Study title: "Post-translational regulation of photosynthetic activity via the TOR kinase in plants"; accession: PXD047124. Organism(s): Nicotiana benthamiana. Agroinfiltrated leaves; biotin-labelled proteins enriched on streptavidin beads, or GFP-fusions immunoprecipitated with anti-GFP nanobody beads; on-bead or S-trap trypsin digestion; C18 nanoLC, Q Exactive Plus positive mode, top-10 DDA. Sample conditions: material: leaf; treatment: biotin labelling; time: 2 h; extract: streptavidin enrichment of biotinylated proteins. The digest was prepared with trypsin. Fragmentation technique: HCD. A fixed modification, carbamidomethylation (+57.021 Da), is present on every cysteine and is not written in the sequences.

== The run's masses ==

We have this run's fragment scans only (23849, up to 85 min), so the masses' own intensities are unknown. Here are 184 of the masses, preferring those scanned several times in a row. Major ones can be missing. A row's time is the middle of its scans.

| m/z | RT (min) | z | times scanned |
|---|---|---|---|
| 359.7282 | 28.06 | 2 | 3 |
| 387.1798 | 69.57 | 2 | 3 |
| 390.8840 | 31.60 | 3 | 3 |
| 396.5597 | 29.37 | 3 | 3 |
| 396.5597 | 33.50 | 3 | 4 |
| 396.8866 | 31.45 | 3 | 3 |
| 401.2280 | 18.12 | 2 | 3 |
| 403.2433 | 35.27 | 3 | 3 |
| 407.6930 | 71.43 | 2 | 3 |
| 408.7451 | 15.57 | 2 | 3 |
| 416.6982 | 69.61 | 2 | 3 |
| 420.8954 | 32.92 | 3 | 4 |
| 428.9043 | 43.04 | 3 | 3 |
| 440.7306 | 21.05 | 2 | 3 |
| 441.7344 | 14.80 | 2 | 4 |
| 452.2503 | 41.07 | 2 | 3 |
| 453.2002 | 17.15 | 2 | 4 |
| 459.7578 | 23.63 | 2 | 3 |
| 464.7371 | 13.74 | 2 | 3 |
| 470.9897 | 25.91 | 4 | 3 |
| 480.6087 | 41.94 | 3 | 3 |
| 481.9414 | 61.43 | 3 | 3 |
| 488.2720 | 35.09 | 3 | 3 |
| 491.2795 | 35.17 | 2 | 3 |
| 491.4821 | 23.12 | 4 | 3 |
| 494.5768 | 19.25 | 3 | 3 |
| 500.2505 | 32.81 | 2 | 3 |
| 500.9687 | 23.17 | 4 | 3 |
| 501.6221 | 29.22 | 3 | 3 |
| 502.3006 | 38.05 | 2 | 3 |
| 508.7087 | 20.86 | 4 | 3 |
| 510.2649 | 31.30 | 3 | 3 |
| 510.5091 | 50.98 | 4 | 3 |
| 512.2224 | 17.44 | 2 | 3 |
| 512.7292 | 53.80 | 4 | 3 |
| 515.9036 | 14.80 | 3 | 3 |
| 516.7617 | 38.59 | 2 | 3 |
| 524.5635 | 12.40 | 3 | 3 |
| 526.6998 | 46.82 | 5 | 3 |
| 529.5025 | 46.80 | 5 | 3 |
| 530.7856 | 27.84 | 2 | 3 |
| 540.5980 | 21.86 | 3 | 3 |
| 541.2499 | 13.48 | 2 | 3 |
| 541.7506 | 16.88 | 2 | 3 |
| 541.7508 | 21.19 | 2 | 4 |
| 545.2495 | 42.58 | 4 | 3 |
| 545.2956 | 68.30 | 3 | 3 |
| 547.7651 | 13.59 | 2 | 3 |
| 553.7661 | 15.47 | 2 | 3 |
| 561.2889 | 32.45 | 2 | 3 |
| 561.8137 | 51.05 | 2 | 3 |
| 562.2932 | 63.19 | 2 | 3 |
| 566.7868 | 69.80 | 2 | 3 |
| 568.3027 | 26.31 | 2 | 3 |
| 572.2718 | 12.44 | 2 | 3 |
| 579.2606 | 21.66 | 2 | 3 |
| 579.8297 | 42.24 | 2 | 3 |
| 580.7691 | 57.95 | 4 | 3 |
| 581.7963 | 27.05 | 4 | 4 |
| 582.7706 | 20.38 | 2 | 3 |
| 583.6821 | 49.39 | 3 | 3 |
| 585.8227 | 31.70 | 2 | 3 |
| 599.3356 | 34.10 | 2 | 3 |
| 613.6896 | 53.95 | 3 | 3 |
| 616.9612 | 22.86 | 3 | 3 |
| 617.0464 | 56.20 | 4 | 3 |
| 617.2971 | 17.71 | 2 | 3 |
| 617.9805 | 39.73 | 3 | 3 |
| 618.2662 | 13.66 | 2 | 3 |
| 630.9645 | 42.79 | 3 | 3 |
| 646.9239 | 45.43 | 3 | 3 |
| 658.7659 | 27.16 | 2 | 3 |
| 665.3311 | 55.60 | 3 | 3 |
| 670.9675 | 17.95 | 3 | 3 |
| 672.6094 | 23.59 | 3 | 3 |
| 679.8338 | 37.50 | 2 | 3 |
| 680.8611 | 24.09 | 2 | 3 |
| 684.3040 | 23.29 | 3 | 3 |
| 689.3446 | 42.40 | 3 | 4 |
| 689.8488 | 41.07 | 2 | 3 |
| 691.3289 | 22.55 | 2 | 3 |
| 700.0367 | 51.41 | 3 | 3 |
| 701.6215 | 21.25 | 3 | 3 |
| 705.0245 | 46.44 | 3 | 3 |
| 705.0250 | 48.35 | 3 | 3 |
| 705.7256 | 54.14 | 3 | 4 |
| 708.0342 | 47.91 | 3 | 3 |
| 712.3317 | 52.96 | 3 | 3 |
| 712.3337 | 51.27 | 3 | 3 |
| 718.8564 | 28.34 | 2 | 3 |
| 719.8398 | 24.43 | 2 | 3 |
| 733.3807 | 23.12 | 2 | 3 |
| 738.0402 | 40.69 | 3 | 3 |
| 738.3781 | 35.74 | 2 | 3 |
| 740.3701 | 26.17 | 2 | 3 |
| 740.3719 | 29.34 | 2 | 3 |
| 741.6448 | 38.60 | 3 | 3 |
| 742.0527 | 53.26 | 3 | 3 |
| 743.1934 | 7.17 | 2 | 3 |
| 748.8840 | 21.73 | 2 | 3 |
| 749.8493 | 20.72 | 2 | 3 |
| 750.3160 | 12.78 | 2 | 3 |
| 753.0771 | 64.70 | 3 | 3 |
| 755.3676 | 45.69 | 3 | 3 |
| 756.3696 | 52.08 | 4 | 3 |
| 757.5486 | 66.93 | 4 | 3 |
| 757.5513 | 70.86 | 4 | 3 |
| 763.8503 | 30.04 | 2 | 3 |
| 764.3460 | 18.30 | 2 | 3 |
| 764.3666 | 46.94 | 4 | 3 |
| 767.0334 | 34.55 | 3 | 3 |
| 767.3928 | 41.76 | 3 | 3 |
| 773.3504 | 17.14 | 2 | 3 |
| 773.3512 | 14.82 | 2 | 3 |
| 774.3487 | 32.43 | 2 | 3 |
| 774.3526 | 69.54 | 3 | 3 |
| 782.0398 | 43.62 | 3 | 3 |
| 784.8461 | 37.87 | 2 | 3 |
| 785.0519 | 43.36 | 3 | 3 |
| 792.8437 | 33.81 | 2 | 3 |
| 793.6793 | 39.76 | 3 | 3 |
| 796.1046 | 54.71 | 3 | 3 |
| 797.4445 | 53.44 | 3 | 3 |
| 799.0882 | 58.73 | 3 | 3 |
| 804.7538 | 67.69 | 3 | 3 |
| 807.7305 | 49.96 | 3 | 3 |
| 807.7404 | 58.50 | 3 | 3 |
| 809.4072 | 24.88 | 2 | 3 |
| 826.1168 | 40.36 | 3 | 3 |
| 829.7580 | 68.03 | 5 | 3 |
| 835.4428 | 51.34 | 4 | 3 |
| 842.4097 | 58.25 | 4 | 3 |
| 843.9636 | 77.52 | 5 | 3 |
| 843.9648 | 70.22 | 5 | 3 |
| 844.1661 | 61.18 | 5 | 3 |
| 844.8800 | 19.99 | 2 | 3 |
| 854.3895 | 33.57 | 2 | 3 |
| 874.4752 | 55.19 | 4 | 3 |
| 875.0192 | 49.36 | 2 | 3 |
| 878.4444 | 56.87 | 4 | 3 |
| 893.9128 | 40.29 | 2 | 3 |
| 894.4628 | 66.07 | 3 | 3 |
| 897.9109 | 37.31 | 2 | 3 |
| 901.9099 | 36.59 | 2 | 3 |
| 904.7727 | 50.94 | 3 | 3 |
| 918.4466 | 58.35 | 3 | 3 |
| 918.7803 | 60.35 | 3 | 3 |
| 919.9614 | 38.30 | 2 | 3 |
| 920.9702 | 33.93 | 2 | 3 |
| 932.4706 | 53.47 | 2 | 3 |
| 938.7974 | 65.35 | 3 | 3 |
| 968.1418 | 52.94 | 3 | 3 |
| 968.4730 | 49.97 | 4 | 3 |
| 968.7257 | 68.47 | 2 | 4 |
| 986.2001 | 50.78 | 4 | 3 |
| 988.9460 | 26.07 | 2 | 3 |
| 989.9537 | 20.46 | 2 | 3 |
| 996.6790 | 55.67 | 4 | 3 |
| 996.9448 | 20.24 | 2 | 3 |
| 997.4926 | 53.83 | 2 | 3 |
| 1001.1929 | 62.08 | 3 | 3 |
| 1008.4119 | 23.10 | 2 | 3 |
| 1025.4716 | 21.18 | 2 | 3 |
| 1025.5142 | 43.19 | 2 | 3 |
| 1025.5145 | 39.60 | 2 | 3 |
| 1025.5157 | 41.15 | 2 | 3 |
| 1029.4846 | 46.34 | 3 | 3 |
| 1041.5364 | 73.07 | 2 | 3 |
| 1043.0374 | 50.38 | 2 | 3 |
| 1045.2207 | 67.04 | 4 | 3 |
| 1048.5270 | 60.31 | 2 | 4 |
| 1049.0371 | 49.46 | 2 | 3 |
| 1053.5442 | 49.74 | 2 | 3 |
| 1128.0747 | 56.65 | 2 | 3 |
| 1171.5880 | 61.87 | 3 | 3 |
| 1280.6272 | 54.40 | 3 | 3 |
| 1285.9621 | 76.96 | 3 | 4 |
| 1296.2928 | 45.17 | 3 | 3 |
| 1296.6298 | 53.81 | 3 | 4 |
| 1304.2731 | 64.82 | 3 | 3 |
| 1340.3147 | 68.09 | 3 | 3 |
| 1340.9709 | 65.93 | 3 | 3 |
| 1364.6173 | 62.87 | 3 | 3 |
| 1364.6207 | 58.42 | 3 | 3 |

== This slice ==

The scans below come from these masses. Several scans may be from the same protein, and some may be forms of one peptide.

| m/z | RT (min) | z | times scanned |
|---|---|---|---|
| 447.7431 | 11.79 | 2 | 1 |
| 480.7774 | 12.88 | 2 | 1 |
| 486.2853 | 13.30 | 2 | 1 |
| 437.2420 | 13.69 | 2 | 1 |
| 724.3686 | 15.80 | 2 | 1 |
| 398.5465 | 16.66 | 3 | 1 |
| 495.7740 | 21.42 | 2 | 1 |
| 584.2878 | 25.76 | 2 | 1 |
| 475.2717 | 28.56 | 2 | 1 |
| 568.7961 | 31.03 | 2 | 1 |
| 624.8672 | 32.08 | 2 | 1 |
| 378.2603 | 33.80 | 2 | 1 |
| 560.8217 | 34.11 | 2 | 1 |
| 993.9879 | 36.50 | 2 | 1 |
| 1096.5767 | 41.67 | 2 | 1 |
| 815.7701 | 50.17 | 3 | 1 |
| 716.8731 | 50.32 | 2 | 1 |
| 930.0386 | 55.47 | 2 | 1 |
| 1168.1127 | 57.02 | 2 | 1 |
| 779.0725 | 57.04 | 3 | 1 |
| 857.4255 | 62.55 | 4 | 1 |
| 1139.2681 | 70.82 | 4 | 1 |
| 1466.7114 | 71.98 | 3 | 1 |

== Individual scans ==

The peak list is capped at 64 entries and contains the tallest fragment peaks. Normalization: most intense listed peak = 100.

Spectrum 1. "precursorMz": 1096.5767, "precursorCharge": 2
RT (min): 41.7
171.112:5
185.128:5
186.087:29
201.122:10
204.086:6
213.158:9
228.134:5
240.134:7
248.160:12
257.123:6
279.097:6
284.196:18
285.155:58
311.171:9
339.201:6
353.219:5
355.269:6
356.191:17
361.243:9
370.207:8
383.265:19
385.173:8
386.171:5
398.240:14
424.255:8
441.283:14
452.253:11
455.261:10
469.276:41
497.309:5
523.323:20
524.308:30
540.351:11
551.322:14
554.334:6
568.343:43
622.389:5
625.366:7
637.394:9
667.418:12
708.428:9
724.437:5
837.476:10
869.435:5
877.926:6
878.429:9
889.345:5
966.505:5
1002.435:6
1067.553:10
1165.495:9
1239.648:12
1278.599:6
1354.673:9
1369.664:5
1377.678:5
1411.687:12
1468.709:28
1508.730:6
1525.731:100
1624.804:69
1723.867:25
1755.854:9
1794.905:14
Possible identities:
- GQVLAVVGGGDTATEEAIYLTK | 99%
Protein: Thioredoxin reductase (LOC104218345, A0A1U7VL85, Nicotiana sylvestris)
Peak assignments:
y2: 248.160
y3: 361.243
y4: 524.308
y5: 637.394
y6: 708.428
y7: 837.476
y8: 966.505
y9: 1067.553
y11: 1239.648
y12: 1354.673
y13: 1411.687
y14: 1468.709
y15: 1525.731
y16: 1624.804
y17: 1723.867
y18: 1794.905
b2: 186.087
b3: 285.155
b4: 398.240
b5: 469.276
b6: 568.343
b7: 667.418
b8: 724.437
y15-17: 1508.730
b5-17: 452.253
b6-17: 551.322
a5: 441.283
a6: 540.351
int. AV: 171.112
int. LA: 185.128
int. VL: 213.158
int. QV: 228.134
int. VLA: 284.196
int. VLAV: 383.265

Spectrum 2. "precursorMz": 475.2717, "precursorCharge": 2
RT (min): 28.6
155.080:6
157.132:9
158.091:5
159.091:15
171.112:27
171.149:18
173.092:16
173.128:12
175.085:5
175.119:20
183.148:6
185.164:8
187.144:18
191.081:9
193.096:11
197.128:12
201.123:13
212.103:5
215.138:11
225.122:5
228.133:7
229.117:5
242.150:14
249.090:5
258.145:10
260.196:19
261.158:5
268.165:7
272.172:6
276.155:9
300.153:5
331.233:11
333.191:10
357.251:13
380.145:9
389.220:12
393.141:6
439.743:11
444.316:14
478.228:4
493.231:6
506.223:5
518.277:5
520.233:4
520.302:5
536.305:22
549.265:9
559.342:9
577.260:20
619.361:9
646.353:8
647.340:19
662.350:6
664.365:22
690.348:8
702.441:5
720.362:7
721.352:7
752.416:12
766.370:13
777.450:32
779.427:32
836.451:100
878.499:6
Possible identities:
- LGGYDLAIK | 98%
Protein: ATP citrate synthase (LOC104245638, A0A1U7YL68, Nicotiana sylvestris)
Peak assignments:
y2: 260.196
y3: 331.233
y4: 444.316
y5: 559.342
y7: 779.427
y8: 836.451
b2: 171.112
b3: 228.133
b5: 506.223
b7: 690.348
a5: 478.228
a7: 662.350
int. DLA: 300.153
int. GGYD: 393.141
Apparently also in the isolation window: ATLQFLEK (2+), giving b2 173.092, y2 276.155, y4 536.305, y5 664.365, y6 777.450, y7 878.499

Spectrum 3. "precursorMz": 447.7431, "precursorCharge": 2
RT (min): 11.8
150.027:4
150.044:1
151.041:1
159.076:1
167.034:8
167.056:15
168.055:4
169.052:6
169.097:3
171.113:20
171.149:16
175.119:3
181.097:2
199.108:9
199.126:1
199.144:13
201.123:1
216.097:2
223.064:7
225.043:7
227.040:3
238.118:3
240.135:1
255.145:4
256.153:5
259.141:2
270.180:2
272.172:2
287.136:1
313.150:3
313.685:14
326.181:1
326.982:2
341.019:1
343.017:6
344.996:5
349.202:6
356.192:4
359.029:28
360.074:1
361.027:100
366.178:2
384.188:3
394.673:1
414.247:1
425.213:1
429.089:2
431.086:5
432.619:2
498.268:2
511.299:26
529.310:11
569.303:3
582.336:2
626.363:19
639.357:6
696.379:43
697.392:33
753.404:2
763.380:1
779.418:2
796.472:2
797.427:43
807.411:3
Possible identities:
- PTGGAPAAPR | 99%
Protein: 40S ribosomal protein S26 (LOC104236697, A0A1U7XA63, Nicotiana sylvestris)
Peak assignments:
y1: 175.119
y2: 272.172
y4: 414.247
y5: 511.299
y5^2: 256.153
y6: 582.336
y7: 639.357
y8: 696.379
y9: 797.427
b2: 199.108
b4: 313.150
b5: 384.188
y2-17: 255.145
y3-17: 326.181
y9-18: 779.418
b2-18: 181.097
b3-18: 238.118
b5-18: 366.178
a2: 171.113
a5: 356.192
int. TGG: 216.097
int. APA: 240.135
int. TGGA: 287.136

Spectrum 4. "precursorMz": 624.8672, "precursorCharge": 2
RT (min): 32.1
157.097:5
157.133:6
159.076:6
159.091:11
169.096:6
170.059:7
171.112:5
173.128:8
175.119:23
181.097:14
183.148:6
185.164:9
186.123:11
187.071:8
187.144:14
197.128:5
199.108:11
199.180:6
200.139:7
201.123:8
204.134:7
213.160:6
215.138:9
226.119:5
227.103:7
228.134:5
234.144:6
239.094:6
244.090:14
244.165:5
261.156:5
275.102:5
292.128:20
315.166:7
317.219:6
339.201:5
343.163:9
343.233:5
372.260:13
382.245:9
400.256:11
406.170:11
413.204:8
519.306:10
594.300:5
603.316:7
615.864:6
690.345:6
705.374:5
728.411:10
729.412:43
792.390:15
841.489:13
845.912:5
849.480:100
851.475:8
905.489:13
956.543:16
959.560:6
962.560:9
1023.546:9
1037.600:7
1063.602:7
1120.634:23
Possible identities:
- KGTIPLSTYLR | 99%
Protein: 60S ribosomal protein L21-1-like (LOC104235115, A0A1U7XBS6, Nicotiana sylvestris)
Peak assignments:
y1: 175.119
y7: 849.480
y8: 962.560
y9: 1063.602
y10: 1120.634
b2: 186.123
b4: 400.256
b2-17: 169.096
b4-18: 382.245
a4: 372.260
precursor-18^2: 615.864

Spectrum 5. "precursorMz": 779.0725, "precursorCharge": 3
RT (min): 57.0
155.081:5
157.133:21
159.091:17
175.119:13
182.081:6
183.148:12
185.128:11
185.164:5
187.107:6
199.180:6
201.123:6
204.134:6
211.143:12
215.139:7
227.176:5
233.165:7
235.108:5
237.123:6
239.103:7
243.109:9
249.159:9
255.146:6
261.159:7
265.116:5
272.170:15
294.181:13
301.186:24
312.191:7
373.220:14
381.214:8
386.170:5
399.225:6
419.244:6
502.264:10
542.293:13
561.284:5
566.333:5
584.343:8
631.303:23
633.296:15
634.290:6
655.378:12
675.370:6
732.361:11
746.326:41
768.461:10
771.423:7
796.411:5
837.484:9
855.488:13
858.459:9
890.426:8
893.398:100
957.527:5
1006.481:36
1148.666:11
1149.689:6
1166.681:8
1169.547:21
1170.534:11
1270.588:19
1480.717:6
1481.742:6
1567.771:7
Possible identities:
- AIGGSGVLISPLTYIFDEETPR | 90%
Protein: ATP phosphoribosyltransferase (LOC104248750, A0A1U7YJQ9, Nicotiana sylvestris)
Peak assignments:
y1: 175.119
y2: 272.170
y3: 373.220
y4: 502.264
y5: 631.303
y6: 746.326
y7: 893.398
y8: 1006.481
y9: 1169.547
y10: 1270.588
y12: 1480.717
y13: 1567.771
b2: 185.128
b7: 542.293
b8: 655.378
b9: 768.461
b10: 855.488
b13: 1166.681
y2-17: 255.146
y12-17^2: 732.361
b10-18: 837.484
b13-18: 1148.666
a2: 157.133
int. PL-28: 183.148
int. LI-28: 199.180
int. IS: 201.123
int. PL: 211.143
int. LT: 215.139
int. LI: 227.176
int. IF-28: 233.165
int. TY-28: 237.123
int. IF: 261.159
int. TY: 265.116
int. PLT-18: 294.181
int. PLT: 312.191
int. SPLT: 399.225

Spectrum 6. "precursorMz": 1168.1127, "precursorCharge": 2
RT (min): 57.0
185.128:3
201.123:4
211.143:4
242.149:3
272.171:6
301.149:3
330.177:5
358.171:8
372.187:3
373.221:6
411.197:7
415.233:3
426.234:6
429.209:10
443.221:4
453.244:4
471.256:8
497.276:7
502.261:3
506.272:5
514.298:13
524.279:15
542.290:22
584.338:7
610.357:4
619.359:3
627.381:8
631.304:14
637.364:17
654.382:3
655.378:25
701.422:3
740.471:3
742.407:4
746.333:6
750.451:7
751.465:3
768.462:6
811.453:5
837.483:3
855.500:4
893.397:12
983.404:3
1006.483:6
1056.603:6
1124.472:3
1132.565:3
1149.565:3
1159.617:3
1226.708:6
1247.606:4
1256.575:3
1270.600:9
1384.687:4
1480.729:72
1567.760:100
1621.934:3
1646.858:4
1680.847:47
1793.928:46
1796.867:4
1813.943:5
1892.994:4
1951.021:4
The same neutral mass as scan 5, at another charge and at about the same time. The peaks in common include scan 5's y4, y5, y6, y7, y8, y10, y12 and y13.
Possible identities:
- AIGGSGVLISPLTYIFDEETPR | 99%
Protein: ATP phosphoribosyltransferase (LOC104248750, A0A1U7YJQ9, Nicotiana sylvestris)
Peak assignments:
y2: 272.171
y3: 373.221
y4: 502.261
y5: 631.304
y6: 746.333
y7: 893.397
y8: 1006.483
y10: 1270.600
y12: 1480.729
y13: 1567.760
y14: 1680.847
y15: 1793.928
y16: 1892.994
b2: 185.128
b3: 242.149
b6: 443.221
b7: 542.290
b8: 655.378
b9: 768.462
b10: 855.500
b7-18: 524.279
b8-18: 637.364
b9-18: 750.451
b10-18: 837.483
a6: 415.233
a7: 514.298
a8: 627.381
int. IS: 201.123
int. PL: 211.143
int. GSGV: 301.149

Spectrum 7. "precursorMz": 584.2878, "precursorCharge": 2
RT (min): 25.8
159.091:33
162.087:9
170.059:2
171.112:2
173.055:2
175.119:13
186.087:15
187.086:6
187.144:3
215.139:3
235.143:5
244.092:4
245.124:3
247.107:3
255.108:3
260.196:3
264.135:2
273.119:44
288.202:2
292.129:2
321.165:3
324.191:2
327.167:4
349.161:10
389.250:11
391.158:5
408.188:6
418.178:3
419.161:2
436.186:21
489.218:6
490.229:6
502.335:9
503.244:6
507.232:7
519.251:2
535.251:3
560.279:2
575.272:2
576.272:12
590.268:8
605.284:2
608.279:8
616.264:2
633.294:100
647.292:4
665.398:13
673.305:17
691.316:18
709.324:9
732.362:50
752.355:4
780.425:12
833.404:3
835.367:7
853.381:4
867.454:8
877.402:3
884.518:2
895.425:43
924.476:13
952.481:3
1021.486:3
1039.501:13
Possible identities:
- GADGSDYITLR | 99%
Protein: 20 kDa chaperonin, chloroplastic (LOC104239006, A0A1U7XY18, Nicotiana sylvestris)
Peak assignments:
y1: 175.119
y2: 288.202
y3: 389.250
y4: 502.335
y5: 665.398
y6: 780.425
y7: 867.454
y8: 924.476
y9: 1039.501
b3: 244.092
y9-18: 1021.486

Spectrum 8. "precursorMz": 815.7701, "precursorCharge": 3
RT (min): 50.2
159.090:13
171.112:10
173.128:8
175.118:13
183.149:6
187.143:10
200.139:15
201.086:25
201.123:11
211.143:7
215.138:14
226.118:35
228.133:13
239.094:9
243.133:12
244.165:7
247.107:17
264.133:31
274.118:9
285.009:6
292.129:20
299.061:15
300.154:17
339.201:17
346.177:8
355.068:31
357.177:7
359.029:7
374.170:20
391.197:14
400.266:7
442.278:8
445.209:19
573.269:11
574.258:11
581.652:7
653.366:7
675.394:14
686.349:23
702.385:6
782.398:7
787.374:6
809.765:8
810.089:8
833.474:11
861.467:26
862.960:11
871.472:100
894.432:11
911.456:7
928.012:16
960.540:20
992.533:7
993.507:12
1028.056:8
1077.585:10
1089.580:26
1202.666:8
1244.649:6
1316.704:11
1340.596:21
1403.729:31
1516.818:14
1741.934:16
Possible identities:
- QYVAEIPQISNLEVWFQRPK | 99%
Protein: ATP phosphoribosyltransferase (LOC104248750, A0A1U7YJQ9, Nicotiana sylvestris)
Peak assignments:
y2: 244.165
y3: 400.266
y5: 675.394
y6: 861.467
y7: 960.540
y8: 1089.580
y9: 1202.666
y10: 1316.704
y11: 1403.729
y12: 1516.818
y14: 1741.934
y14^2: 871.472
y15^2: 928.012
y16^2: 992.533
y17^2: 1028.056
y18^2: 1077.585
b2: 292.129
b3: 391.197
y14-17^2: 862.960
b2-18: 274.118
b3-17: 374.170
b4-17: 445.209
b5-18: 573.269
b6-18: 686.349
b8-18: 911.456
a2: 264.133
precursor-18^3: 809.765
precursor-17^3: 810.089
int. VA: 171.112
int. IS-28: 173.128
int. IP-28: 183.149
int. NL-28: 200.139
int. AE: 201.086
int. IS: 201.123
int. IP: 211.143
int. EI-28: 215.138
int. PQ: 226.118
int. NL: 228.133
int. EI: 243.133
int. VAE: 300.154
int. IPQ: 339.201
int. NLE: 357.177
imm. W: 159.090

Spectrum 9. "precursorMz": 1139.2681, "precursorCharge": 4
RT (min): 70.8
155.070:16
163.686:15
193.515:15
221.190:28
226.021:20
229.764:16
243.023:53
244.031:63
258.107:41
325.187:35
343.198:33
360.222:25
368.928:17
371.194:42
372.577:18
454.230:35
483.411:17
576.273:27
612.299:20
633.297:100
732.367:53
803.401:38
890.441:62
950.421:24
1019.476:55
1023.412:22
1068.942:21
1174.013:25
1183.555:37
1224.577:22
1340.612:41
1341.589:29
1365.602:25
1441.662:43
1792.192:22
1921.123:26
Possible identities: unidentified

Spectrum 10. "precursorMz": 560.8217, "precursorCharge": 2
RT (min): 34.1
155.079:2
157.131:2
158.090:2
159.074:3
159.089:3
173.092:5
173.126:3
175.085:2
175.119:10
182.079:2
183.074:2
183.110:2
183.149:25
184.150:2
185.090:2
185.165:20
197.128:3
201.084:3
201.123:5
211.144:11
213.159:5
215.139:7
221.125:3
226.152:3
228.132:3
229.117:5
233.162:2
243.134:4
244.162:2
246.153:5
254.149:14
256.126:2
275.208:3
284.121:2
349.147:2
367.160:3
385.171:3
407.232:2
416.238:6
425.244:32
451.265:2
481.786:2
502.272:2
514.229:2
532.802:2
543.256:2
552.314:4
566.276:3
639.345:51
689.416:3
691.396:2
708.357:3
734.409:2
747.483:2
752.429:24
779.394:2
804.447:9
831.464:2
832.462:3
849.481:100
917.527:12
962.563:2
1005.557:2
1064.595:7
Relative to scan 4, the neutral mass is about 128.09 Da lighter. Recurring here: scan 4's y1, y7 and y8.
Possible identities:
- GTIPLSTYLR | 99%
Protein: 60S ribosomal protein L21-1-like (LOC104235115, A0A1U7XBS6, Nicotiana sylvestris)
Peak assignments:
y1: 175.119
y3: 451.265
y4: 552.314
y5: 639.345
y6: 752.429
y7: 849.481
y7^2: 425.244
y8: 962.563
y8^2: 481.786
b2: 159.074
y1-17: 158.090
y7-18: 831.464
y7-17: 832.462
y7-18^2: 416.238
b3-18: 254.149
a3: 244.162
int. IP-28: 183.149
int. TI-18: 197.128
int. LS: 201.123
int. IP: 211.144
int. TI: 215.139

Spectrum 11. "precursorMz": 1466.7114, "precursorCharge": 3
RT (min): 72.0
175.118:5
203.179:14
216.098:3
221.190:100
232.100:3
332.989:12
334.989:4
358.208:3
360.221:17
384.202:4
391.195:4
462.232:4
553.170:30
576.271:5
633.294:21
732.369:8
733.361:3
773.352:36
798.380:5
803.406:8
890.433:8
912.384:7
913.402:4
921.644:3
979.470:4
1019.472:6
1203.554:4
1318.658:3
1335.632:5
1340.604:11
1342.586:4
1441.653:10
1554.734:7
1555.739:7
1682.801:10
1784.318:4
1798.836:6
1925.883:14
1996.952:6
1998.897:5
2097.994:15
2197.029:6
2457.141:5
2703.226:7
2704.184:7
Possible identities: unassigned

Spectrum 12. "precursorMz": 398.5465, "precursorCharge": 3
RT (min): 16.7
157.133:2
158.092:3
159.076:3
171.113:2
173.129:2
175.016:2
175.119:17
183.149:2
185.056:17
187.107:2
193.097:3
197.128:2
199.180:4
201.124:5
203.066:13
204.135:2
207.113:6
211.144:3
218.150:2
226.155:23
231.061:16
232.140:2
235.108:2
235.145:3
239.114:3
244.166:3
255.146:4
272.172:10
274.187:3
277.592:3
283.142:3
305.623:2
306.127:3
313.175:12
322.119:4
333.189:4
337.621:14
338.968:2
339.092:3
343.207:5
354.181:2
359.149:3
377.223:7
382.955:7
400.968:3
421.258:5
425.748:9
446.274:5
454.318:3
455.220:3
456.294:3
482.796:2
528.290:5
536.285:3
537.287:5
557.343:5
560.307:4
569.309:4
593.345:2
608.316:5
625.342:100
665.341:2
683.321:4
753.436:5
Possible identities:
- DDLPKPGQAPR | 99%
Protein: 40S ribosomal protein S26 (LOC104236697, A0A1U7XA63, Nicotiana sylvestris)
Peak assignments:
y1: 175.119
y2: 272.172
y3: 343.207
y5: 528.290
y6: 625.342
y6^2: 313.175
y7: 753.436
y7^2: 377.223
y8^2: 425.748
b2: 231.061
y1-17: 158.092
y2-17: 255.146
y6-17: 608.316
a2: 203.066
int. LP-28: 183.149
int. LP: 211.144
int. PK: 226.155
int. PGQ: 283.142

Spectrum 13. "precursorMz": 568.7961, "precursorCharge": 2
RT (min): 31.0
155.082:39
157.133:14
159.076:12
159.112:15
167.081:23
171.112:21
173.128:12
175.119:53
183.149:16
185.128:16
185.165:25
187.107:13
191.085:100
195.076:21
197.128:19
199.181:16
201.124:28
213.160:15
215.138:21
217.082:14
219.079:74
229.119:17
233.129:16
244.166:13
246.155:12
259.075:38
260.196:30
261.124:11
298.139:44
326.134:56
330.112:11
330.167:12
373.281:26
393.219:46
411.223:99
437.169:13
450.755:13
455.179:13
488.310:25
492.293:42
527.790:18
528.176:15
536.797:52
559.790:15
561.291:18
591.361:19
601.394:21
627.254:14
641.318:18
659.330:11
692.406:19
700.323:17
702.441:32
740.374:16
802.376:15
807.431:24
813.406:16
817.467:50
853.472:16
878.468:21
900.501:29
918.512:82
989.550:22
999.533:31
Possible identities:
- M[Oxidation]ATDTLDLLK | 99%
Protein: ATP phosphoribosyltransferase (LOC104248750, A0A1U7YJQ9, Nicotiana sylvestris)
Peak assignments:
y2: 260.196
y3: 373.281
y4: 488.310
y5: 601.394
y6: 702.441
y7: 817.467
y8: 918.512
y9: 989.550
b2: 219.079
y8-18: 900.501
y8-18^2: 450.755
b2-64: 155.082
a2: 191.085
precursor-64^2: 536.797
precursor-18^2: 559.790
int. DTL: 330.167

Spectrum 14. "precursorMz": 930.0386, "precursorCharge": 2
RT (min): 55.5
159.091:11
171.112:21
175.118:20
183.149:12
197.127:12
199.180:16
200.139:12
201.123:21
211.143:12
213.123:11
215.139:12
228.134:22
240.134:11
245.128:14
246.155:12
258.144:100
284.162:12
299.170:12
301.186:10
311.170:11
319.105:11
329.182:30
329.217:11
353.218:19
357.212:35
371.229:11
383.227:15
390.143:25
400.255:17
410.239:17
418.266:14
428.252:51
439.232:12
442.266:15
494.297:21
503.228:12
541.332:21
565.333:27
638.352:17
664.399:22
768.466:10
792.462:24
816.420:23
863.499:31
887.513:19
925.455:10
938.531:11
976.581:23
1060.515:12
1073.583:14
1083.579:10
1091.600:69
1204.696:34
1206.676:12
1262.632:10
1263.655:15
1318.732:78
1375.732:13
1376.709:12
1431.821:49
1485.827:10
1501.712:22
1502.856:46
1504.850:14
Possible identities:
- SGLVALNLDLAQVATFVK | 99%
Protein: a variant or close relative of ATP citrate synthase (LOC104245638, A0A1U7YL68, Nicotiana sylvestris)
Peak assignments:
y4: 494.297
y5: 565.333
y6: 664.399
y7: 792.462
y8: 863.499
y9: 976.581
y10: 1091.600
y11: 1204.696
y12: 1318.732
y13: 1431.821
y14: 1502.856
b3: 258.144
b4: 357.212
b5: 428.252
b6: 541.332
b8: 768.466
y10-18: 1073.583
y14-17: 1485.827
b3-18: 240.134
b5-18: 410.239
b7-17: 638.352
a4: 329.217
a5: 400.255
int. GL: 171.112
int. LN-28: 200.139
int. LN: 228.134
int. ALN: 299.170

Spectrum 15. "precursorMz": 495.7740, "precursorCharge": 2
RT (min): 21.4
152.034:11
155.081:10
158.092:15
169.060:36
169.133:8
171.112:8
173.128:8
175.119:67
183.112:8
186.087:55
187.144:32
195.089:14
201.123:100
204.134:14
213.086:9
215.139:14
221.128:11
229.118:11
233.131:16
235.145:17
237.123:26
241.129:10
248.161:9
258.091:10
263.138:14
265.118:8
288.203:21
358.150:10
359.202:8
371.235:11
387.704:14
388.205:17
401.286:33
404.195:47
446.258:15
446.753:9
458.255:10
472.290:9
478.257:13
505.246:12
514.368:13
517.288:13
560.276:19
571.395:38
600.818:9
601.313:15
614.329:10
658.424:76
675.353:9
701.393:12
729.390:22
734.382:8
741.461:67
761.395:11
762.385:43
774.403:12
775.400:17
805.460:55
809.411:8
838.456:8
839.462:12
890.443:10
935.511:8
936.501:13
Possible identities:
- GQM[Oxidation]SGILIR | 99%
Protein: Thioredoxin reductase (LOC104218345, A0A1U7VL85, Nicotiana sylvestris)
Peak assignments:
y1: 175.119
y2: 288.203
y3: 401.286
y4: 514.368
y5: 571.395
y6: 658.424
y7: 805.460
b2: 186.087
y7-64: 741.461
y8-18^2: 458.255
b2-17: 169.060
a2: 158.092

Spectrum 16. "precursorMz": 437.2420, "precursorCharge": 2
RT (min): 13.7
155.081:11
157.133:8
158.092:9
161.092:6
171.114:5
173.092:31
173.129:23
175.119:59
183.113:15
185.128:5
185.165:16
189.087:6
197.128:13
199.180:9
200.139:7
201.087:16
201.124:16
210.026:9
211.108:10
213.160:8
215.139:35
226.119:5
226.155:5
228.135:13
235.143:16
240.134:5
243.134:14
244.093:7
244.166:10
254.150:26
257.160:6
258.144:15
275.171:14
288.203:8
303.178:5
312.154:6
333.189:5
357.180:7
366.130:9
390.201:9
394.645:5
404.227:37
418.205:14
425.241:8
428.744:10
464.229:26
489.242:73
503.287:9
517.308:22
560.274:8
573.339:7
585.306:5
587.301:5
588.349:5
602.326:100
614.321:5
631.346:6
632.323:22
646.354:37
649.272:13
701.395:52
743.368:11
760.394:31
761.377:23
Possible identities:
- ATVLANER | 90%
- LNEITQR | 5%
Protein: Branched-chain-amino-acid aminotransferase (LOC104223526, A0A1U7W7V4, Nicotiana sylvestris)
Peak assignments for the leading candidate:
y1: 175.119
y3: 418.205
y4: 489.242
y5: 602.326
y6: 701.395
b2: 173.092
y1-17: 158.092
b2-18: 155.081
b3-18: 254.150
a3: 244.166

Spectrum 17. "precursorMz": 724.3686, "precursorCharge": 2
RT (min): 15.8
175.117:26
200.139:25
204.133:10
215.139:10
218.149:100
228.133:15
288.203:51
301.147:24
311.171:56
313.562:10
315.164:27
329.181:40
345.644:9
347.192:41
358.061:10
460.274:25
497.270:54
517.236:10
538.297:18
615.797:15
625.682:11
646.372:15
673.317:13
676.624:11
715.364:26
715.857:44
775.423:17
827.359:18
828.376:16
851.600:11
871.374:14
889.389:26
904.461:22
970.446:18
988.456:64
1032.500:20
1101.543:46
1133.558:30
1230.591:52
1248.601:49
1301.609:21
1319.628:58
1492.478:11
Possible identities:
- KADTQEESVIEAK | 99%
Protein: Thioredoxin reductase (LOC104218345, A0A1U7VL85, Nicotiana sylvestris)
Peak assignments:
y2: 218.149
y3: 347.192
y4: 460.274
y6: 646.372
y7: 775.423
y8: 904.461
y9: 1032.500
y10: 1133.558
y11: 1248.601
y12: 1319.628
b2: 200.139
b3: 315.164
b6: 673.317
b8: 889.389
b9: 988.456
b10: 1101.543
b11: 1230.591
b11^2: 615.797
b12: 1301.609
y3-18: 329.181
b8-18: 871.374
b9-18: 970.446
precursor-18^2: 715.364
precursor-17^2: 715.857

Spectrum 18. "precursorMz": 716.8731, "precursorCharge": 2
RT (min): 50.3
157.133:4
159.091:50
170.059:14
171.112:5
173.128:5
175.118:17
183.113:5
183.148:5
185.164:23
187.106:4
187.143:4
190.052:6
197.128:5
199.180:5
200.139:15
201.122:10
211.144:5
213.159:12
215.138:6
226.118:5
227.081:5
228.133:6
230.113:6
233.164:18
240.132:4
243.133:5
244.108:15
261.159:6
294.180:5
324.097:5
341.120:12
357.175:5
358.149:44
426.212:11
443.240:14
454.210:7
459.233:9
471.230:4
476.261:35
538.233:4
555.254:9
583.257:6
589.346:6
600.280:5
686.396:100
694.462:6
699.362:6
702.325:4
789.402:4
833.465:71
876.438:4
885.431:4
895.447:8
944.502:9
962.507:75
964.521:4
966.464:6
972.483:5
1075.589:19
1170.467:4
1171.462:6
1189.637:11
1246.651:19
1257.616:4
Possible identities:
- WGNIEFPLPFGR | 99%
Protein: ATP citrate synthase (LOC104245638, A0A1U7YL68, Nicotiana sylvestris)
Peak assignments:
y1: 175.118
y4: 476.261
y5: 589.346
y6: 686.396
y7: 833.465
y8: 962.507
y9: 1075.589
y10: 1189.637
y11: 1246.651
b2: 244.108
b3: 358.149
b4: 471.230
b5: 600.280
y4-17: 459.233
y8-18: 944.502
b3-17: 341.120
b4-17: 454.210
b5-17: 583.257
a4: 443.240
int. PL-28: 183.148
int. NI-28: 200.139
int. PL: 211.144
int. IE-28: 215.138
int. NI: 228.133
int. IE: 243.133
int. NIE: 357.175
imm. W: 159.091

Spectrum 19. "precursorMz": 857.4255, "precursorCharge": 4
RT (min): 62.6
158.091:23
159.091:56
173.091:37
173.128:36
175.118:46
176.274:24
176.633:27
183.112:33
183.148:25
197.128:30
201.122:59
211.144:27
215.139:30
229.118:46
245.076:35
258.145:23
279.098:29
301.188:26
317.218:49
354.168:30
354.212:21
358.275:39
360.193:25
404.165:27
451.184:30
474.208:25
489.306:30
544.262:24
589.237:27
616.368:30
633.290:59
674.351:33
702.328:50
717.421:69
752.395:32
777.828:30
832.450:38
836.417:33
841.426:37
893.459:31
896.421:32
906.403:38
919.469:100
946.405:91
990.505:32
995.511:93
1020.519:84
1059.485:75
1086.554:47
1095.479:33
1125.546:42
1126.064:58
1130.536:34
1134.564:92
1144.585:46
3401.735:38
Possible identities:
- NAGM[Oxidation]QAIDEIVPTLLHALEDEETSDTALDGLK via the M+1 peak | 90%
Protein: Translational activator GCN1 isoform X1 (LOC104225374, A0A1U7WMG3, Nicotiana sylvestris)
Peak assignments:
y3: 317.218
y6: 616.368
y7: 717.421
y8: 832.450
y9: 919.469
y10: 1020.519
y21^2: 1134.564
b6: 589.237
b7: 702.328
b9: 946.405
b10: 1059.485
y21-18^2: 1125.546
y21-17^2: 1126.064
b21-17^2: 1130.536
a2: 158.091

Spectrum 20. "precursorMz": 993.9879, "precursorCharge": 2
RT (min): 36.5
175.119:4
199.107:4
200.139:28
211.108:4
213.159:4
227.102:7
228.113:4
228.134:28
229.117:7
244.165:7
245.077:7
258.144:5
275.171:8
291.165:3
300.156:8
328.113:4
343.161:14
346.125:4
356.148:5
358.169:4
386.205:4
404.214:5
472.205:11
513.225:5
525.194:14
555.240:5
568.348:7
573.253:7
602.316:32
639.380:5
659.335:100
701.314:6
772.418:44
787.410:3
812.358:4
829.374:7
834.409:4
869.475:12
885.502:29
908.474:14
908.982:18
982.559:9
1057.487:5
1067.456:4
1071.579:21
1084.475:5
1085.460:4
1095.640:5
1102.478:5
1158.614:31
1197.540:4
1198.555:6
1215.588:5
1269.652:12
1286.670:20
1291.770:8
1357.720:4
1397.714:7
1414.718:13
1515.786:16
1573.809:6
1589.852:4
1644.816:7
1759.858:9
Possible identities:
- NLDETQQSWLLGPTEQK | 99%
Protein: Endoglucanase (LOC104221504, A0A1U7W9F7, Nicotiana sylvestris)
Peak assignments:
y2: 275.171
y3: 404.214
y5: 602.316
y6: 659.335
y7: 772.418
y8: 885.502
y9: 1071.579
y10: 1158.614
y11: 1286.670
y12: 1414.718
y13: 1515.786
y14: 1644.816
y15: 1759.858
b2: 228.134
b3: 343.161
b4: 472.205
b5: 573.253
b6: 701.314
b7: 829.374
b9: 1102.478
y2-17: 258.144
y3-18: 386.205
y11-17: 1269.652
y12-17: 1397.714
b2-17: 211.108
b5-18: 555.240
b9-18: 1084.475
b9-17: 1085.460
b10-18: 1197.540
b10-17: 1198.555
a2: 200.139
int. PT: 199.107
int. LD: 229.117
int. DE: 245.077
int. DET-18: 328.113
int. DET: 346.125

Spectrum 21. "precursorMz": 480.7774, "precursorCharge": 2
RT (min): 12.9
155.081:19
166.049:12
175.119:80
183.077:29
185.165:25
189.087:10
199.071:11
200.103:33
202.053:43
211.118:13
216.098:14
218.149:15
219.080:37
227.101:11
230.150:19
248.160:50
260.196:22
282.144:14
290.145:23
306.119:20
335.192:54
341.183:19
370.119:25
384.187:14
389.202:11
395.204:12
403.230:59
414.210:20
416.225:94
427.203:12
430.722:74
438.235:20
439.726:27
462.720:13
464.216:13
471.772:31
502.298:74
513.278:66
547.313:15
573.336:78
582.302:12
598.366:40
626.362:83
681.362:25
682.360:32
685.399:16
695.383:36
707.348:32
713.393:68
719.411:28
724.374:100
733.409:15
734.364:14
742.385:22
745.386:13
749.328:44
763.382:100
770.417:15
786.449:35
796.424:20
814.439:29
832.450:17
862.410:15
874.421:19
Possible identities:
- ARGEVISTK | 99%
Protein: 60S ribosomal protein L21-1-like (LOC104235115, A0A1U7XBS6, Nicotiana sylvestris)
Peak assignments:
y2: 248.160
y3: 335.192
y7: 733.409
b4: 414.210
b5: 513.278
b6: 626.362
b7: 713.393
b8: 814.439
y2-18: 230.150
b2-17: 211.118
b7-18: 695.383
b8-18: 796.424
a6: 598.366
a7: 685.399
a8: 786.449
precursor-18^2: 471.772

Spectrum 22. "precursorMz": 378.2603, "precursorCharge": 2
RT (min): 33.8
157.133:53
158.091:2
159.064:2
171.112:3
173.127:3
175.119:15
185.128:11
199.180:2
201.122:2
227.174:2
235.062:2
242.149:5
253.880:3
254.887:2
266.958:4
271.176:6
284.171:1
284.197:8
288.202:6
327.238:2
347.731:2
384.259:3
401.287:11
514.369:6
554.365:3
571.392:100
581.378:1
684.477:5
Possible identities:
- ALGLLLR | 98%
Protein: Translational activator GCN1 isoform X1 (LOC104225374, A0A1U7WMG3, Nicotiana sylvestris)
Peak assignments:
y1: 175.119
y2: 288.202
y3: 401.287
y4: 514.369
y5: 571.392
y6: 684.477
b2: 185.128
b3: 242.149
y1-17: 158.091
y2-17: 271.176
y3-17: 384.259
y5-17: 554.365
a2: 157.133
int. LG: 171.112
int. LL-28: 199.180
int. LL: 227.174
int. LGL: 284.197

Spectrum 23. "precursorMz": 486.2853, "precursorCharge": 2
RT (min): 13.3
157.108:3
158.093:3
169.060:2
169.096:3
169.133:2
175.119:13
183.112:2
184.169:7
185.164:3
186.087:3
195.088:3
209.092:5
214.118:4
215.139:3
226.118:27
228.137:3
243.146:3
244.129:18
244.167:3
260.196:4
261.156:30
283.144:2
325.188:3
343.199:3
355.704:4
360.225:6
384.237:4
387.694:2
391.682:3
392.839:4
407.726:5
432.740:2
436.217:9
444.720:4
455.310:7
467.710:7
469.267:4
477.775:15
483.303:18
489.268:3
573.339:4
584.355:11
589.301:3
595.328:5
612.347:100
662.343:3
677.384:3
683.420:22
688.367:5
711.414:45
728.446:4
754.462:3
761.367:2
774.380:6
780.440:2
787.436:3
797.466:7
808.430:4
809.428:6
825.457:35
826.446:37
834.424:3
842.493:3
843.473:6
Possible identities:
- RAVGVEVNK | 99%
Protein: 60S ribosomal protein L21-1-like (LOC104235115, A0A1U7XBS6, Nicotiana sylvestris)
Peak assignments:
y2: 261.156
y3: 360.225
y4: 489.268
b4: 384.237
b5: 483.303
b6: 612.347
b7: 711.414
b8: 825.457
y2-18: 243.146
y2-17: 244.129
y3-17: 343.199
b8-17: 808.430
a5: 455.310
a6: 584.355
a7: 683.420
a8: 797.466
precursor-17^2: 477.775
int. VN: 214.118
int. AVG: 228.137

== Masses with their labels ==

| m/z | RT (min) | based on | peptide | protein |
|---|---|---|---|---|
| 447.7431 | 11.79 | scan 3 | PTGGAPAAPR | 40S ribosomal protein S26 (A0A1U7XA63) |
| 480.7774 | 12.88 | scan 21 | ARGEVISTK | 60S ribosomal protein L21-1-like (A0A1U7XBS6) |
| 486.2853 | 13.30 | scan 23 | RAVGVEVNK | 60S ribosomal protein L21-1-like (A0A1U7XBS6) |
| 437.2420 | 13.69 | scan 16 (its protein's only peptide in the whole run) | ATVLANER | Branched-chain-amino-acid aminotransferase (A0A1U7W7V4) (rests on one peptide) |
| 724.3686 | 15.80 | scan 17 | KADTQEESVIEAK | Thioredoxin reductase (A0A1U7VL85) |
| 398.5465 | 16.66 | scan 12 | DDLPKPGQAPR | 40S ribosomal protein S26 (A0A1U7XA63) |
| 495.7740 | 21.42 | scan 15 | GQM[Oxidation]SGILIR | Thioredoxin reductase (A0A1U7VL85) |
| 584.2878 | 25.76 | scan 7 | GADGSDYITLR | 20 kDa chaperonin, chloroplastic (A0A1U7XY18) |
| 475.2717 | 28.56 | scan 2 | LGGYDLAIK | ATP citrate synthase (A0A1U7YL68) |
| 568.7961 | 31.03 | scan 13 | M[Oxidation]ATDTLDLLK | ATP phosphoribosyltransferase (A0A1U7YJQ9) |
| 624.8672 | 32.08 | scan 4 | KGTIPLSTYLR | 60S ribosomal protein L21-1-like (A0A1U7XBS6) |
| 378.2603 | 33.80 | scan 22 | ALGLLLR | Translational activator GCN1 isoform X1 (A0A1U7WMG3) |
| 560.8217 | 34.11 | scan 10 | GTIPLSTYLR | 60S ribosomal protein L21-1-like (A0A1U7XBS6) |
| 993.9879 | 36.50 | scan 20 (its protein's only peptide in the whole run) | NLDETQQSWLLGPTEQK | Endoglucanase (A0A1U7W9F7) (rests on one peptide) |
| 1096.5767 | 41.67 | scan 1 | GQVLAVVGGGDTATEEAIYLTK | Thioredoxin reductase (A0A1U7VL85) |
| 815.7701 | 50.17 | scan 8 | QYVAEIPQISNLEVWFQRPK | ATP phosphoribosyltransferase (A0A1U7YJQ9) |
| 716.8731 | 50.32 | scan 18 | WGNIEFPLPFGR | ATP citrate synthase (A0A1U7YL68) |
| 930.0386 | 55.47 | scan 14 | SGLVALNLDLAQVATFVK | a variant or close relative of ATP citrate synthase (A0A1U7YL68) |
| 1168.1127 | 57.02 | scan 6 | AIGGSGVLISPLTYIFDEETPR | ATP phosphoribosyltransferase (A0A1U7YJQ9) |
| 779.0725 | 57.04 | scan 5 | AIGGSGVLISPLTYIFDEETPR | ATP phosphoribosyltransferase (A0A1U7YJQ9) |
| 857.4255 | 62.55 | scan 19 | NAGM[Oxidation]QAIDEIVPTLLHALEDEETSDTALDGLK via the M+1 peak | Translational activator GCN1 isoform X1 (A0A1U7WMG3) |
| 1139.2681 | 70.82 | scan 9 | unassigned | - |
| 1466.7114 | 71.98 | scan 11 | unassigned | - |

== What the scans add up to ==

- Scans 1, 15 and 17: 3 peptides of Thioredoxin reductase (LOC104218345, A0A1U7VL85, Nicotiana sylvestris). These scans cover residues 250-271 and 318-339 of its 550 residues.
- Scans 2, 14 and 18: 3 peptides of ATP citrate synthase (LOC104245638, A0A1U7YL68, Nicotiana sylvestris) or of its close relatives.
- Scans 3 and 12: 2 peptides of 40S ribosomal protein S26 (LOC104236697, A0A1U7XA63, Nicotiana sylvestris). These scans cover residues 106-126 of its 127 residues.
- Scans 4, 10, 21 and 23: 4 peptides of 60S ribosomal protein L21-1-like (LOC104235115, A0A1U7XBS6, Nicotiana sylvestris). These scans cover residues 22-32, 70-78 and 121-129 of its 164 residues.
- Scans 5, 6, 8 and 13: 3 peptides of ATP phosphoribosyltransferase (LOC104248750, A0A1U7YJQ9, Nicotiana sylvestris). These scans cover residues 70-79, 92-111 and 362-383 of its 393 residues.
- Scans 19 and 22: 2 peptides of Translational activator GCN1 isoform X1 (LOC104225374, A0A1U7WMG3, Nicotiana sylvestris). These scans cover residues 2010-2041 and 2510-2516 of its 2648 residues.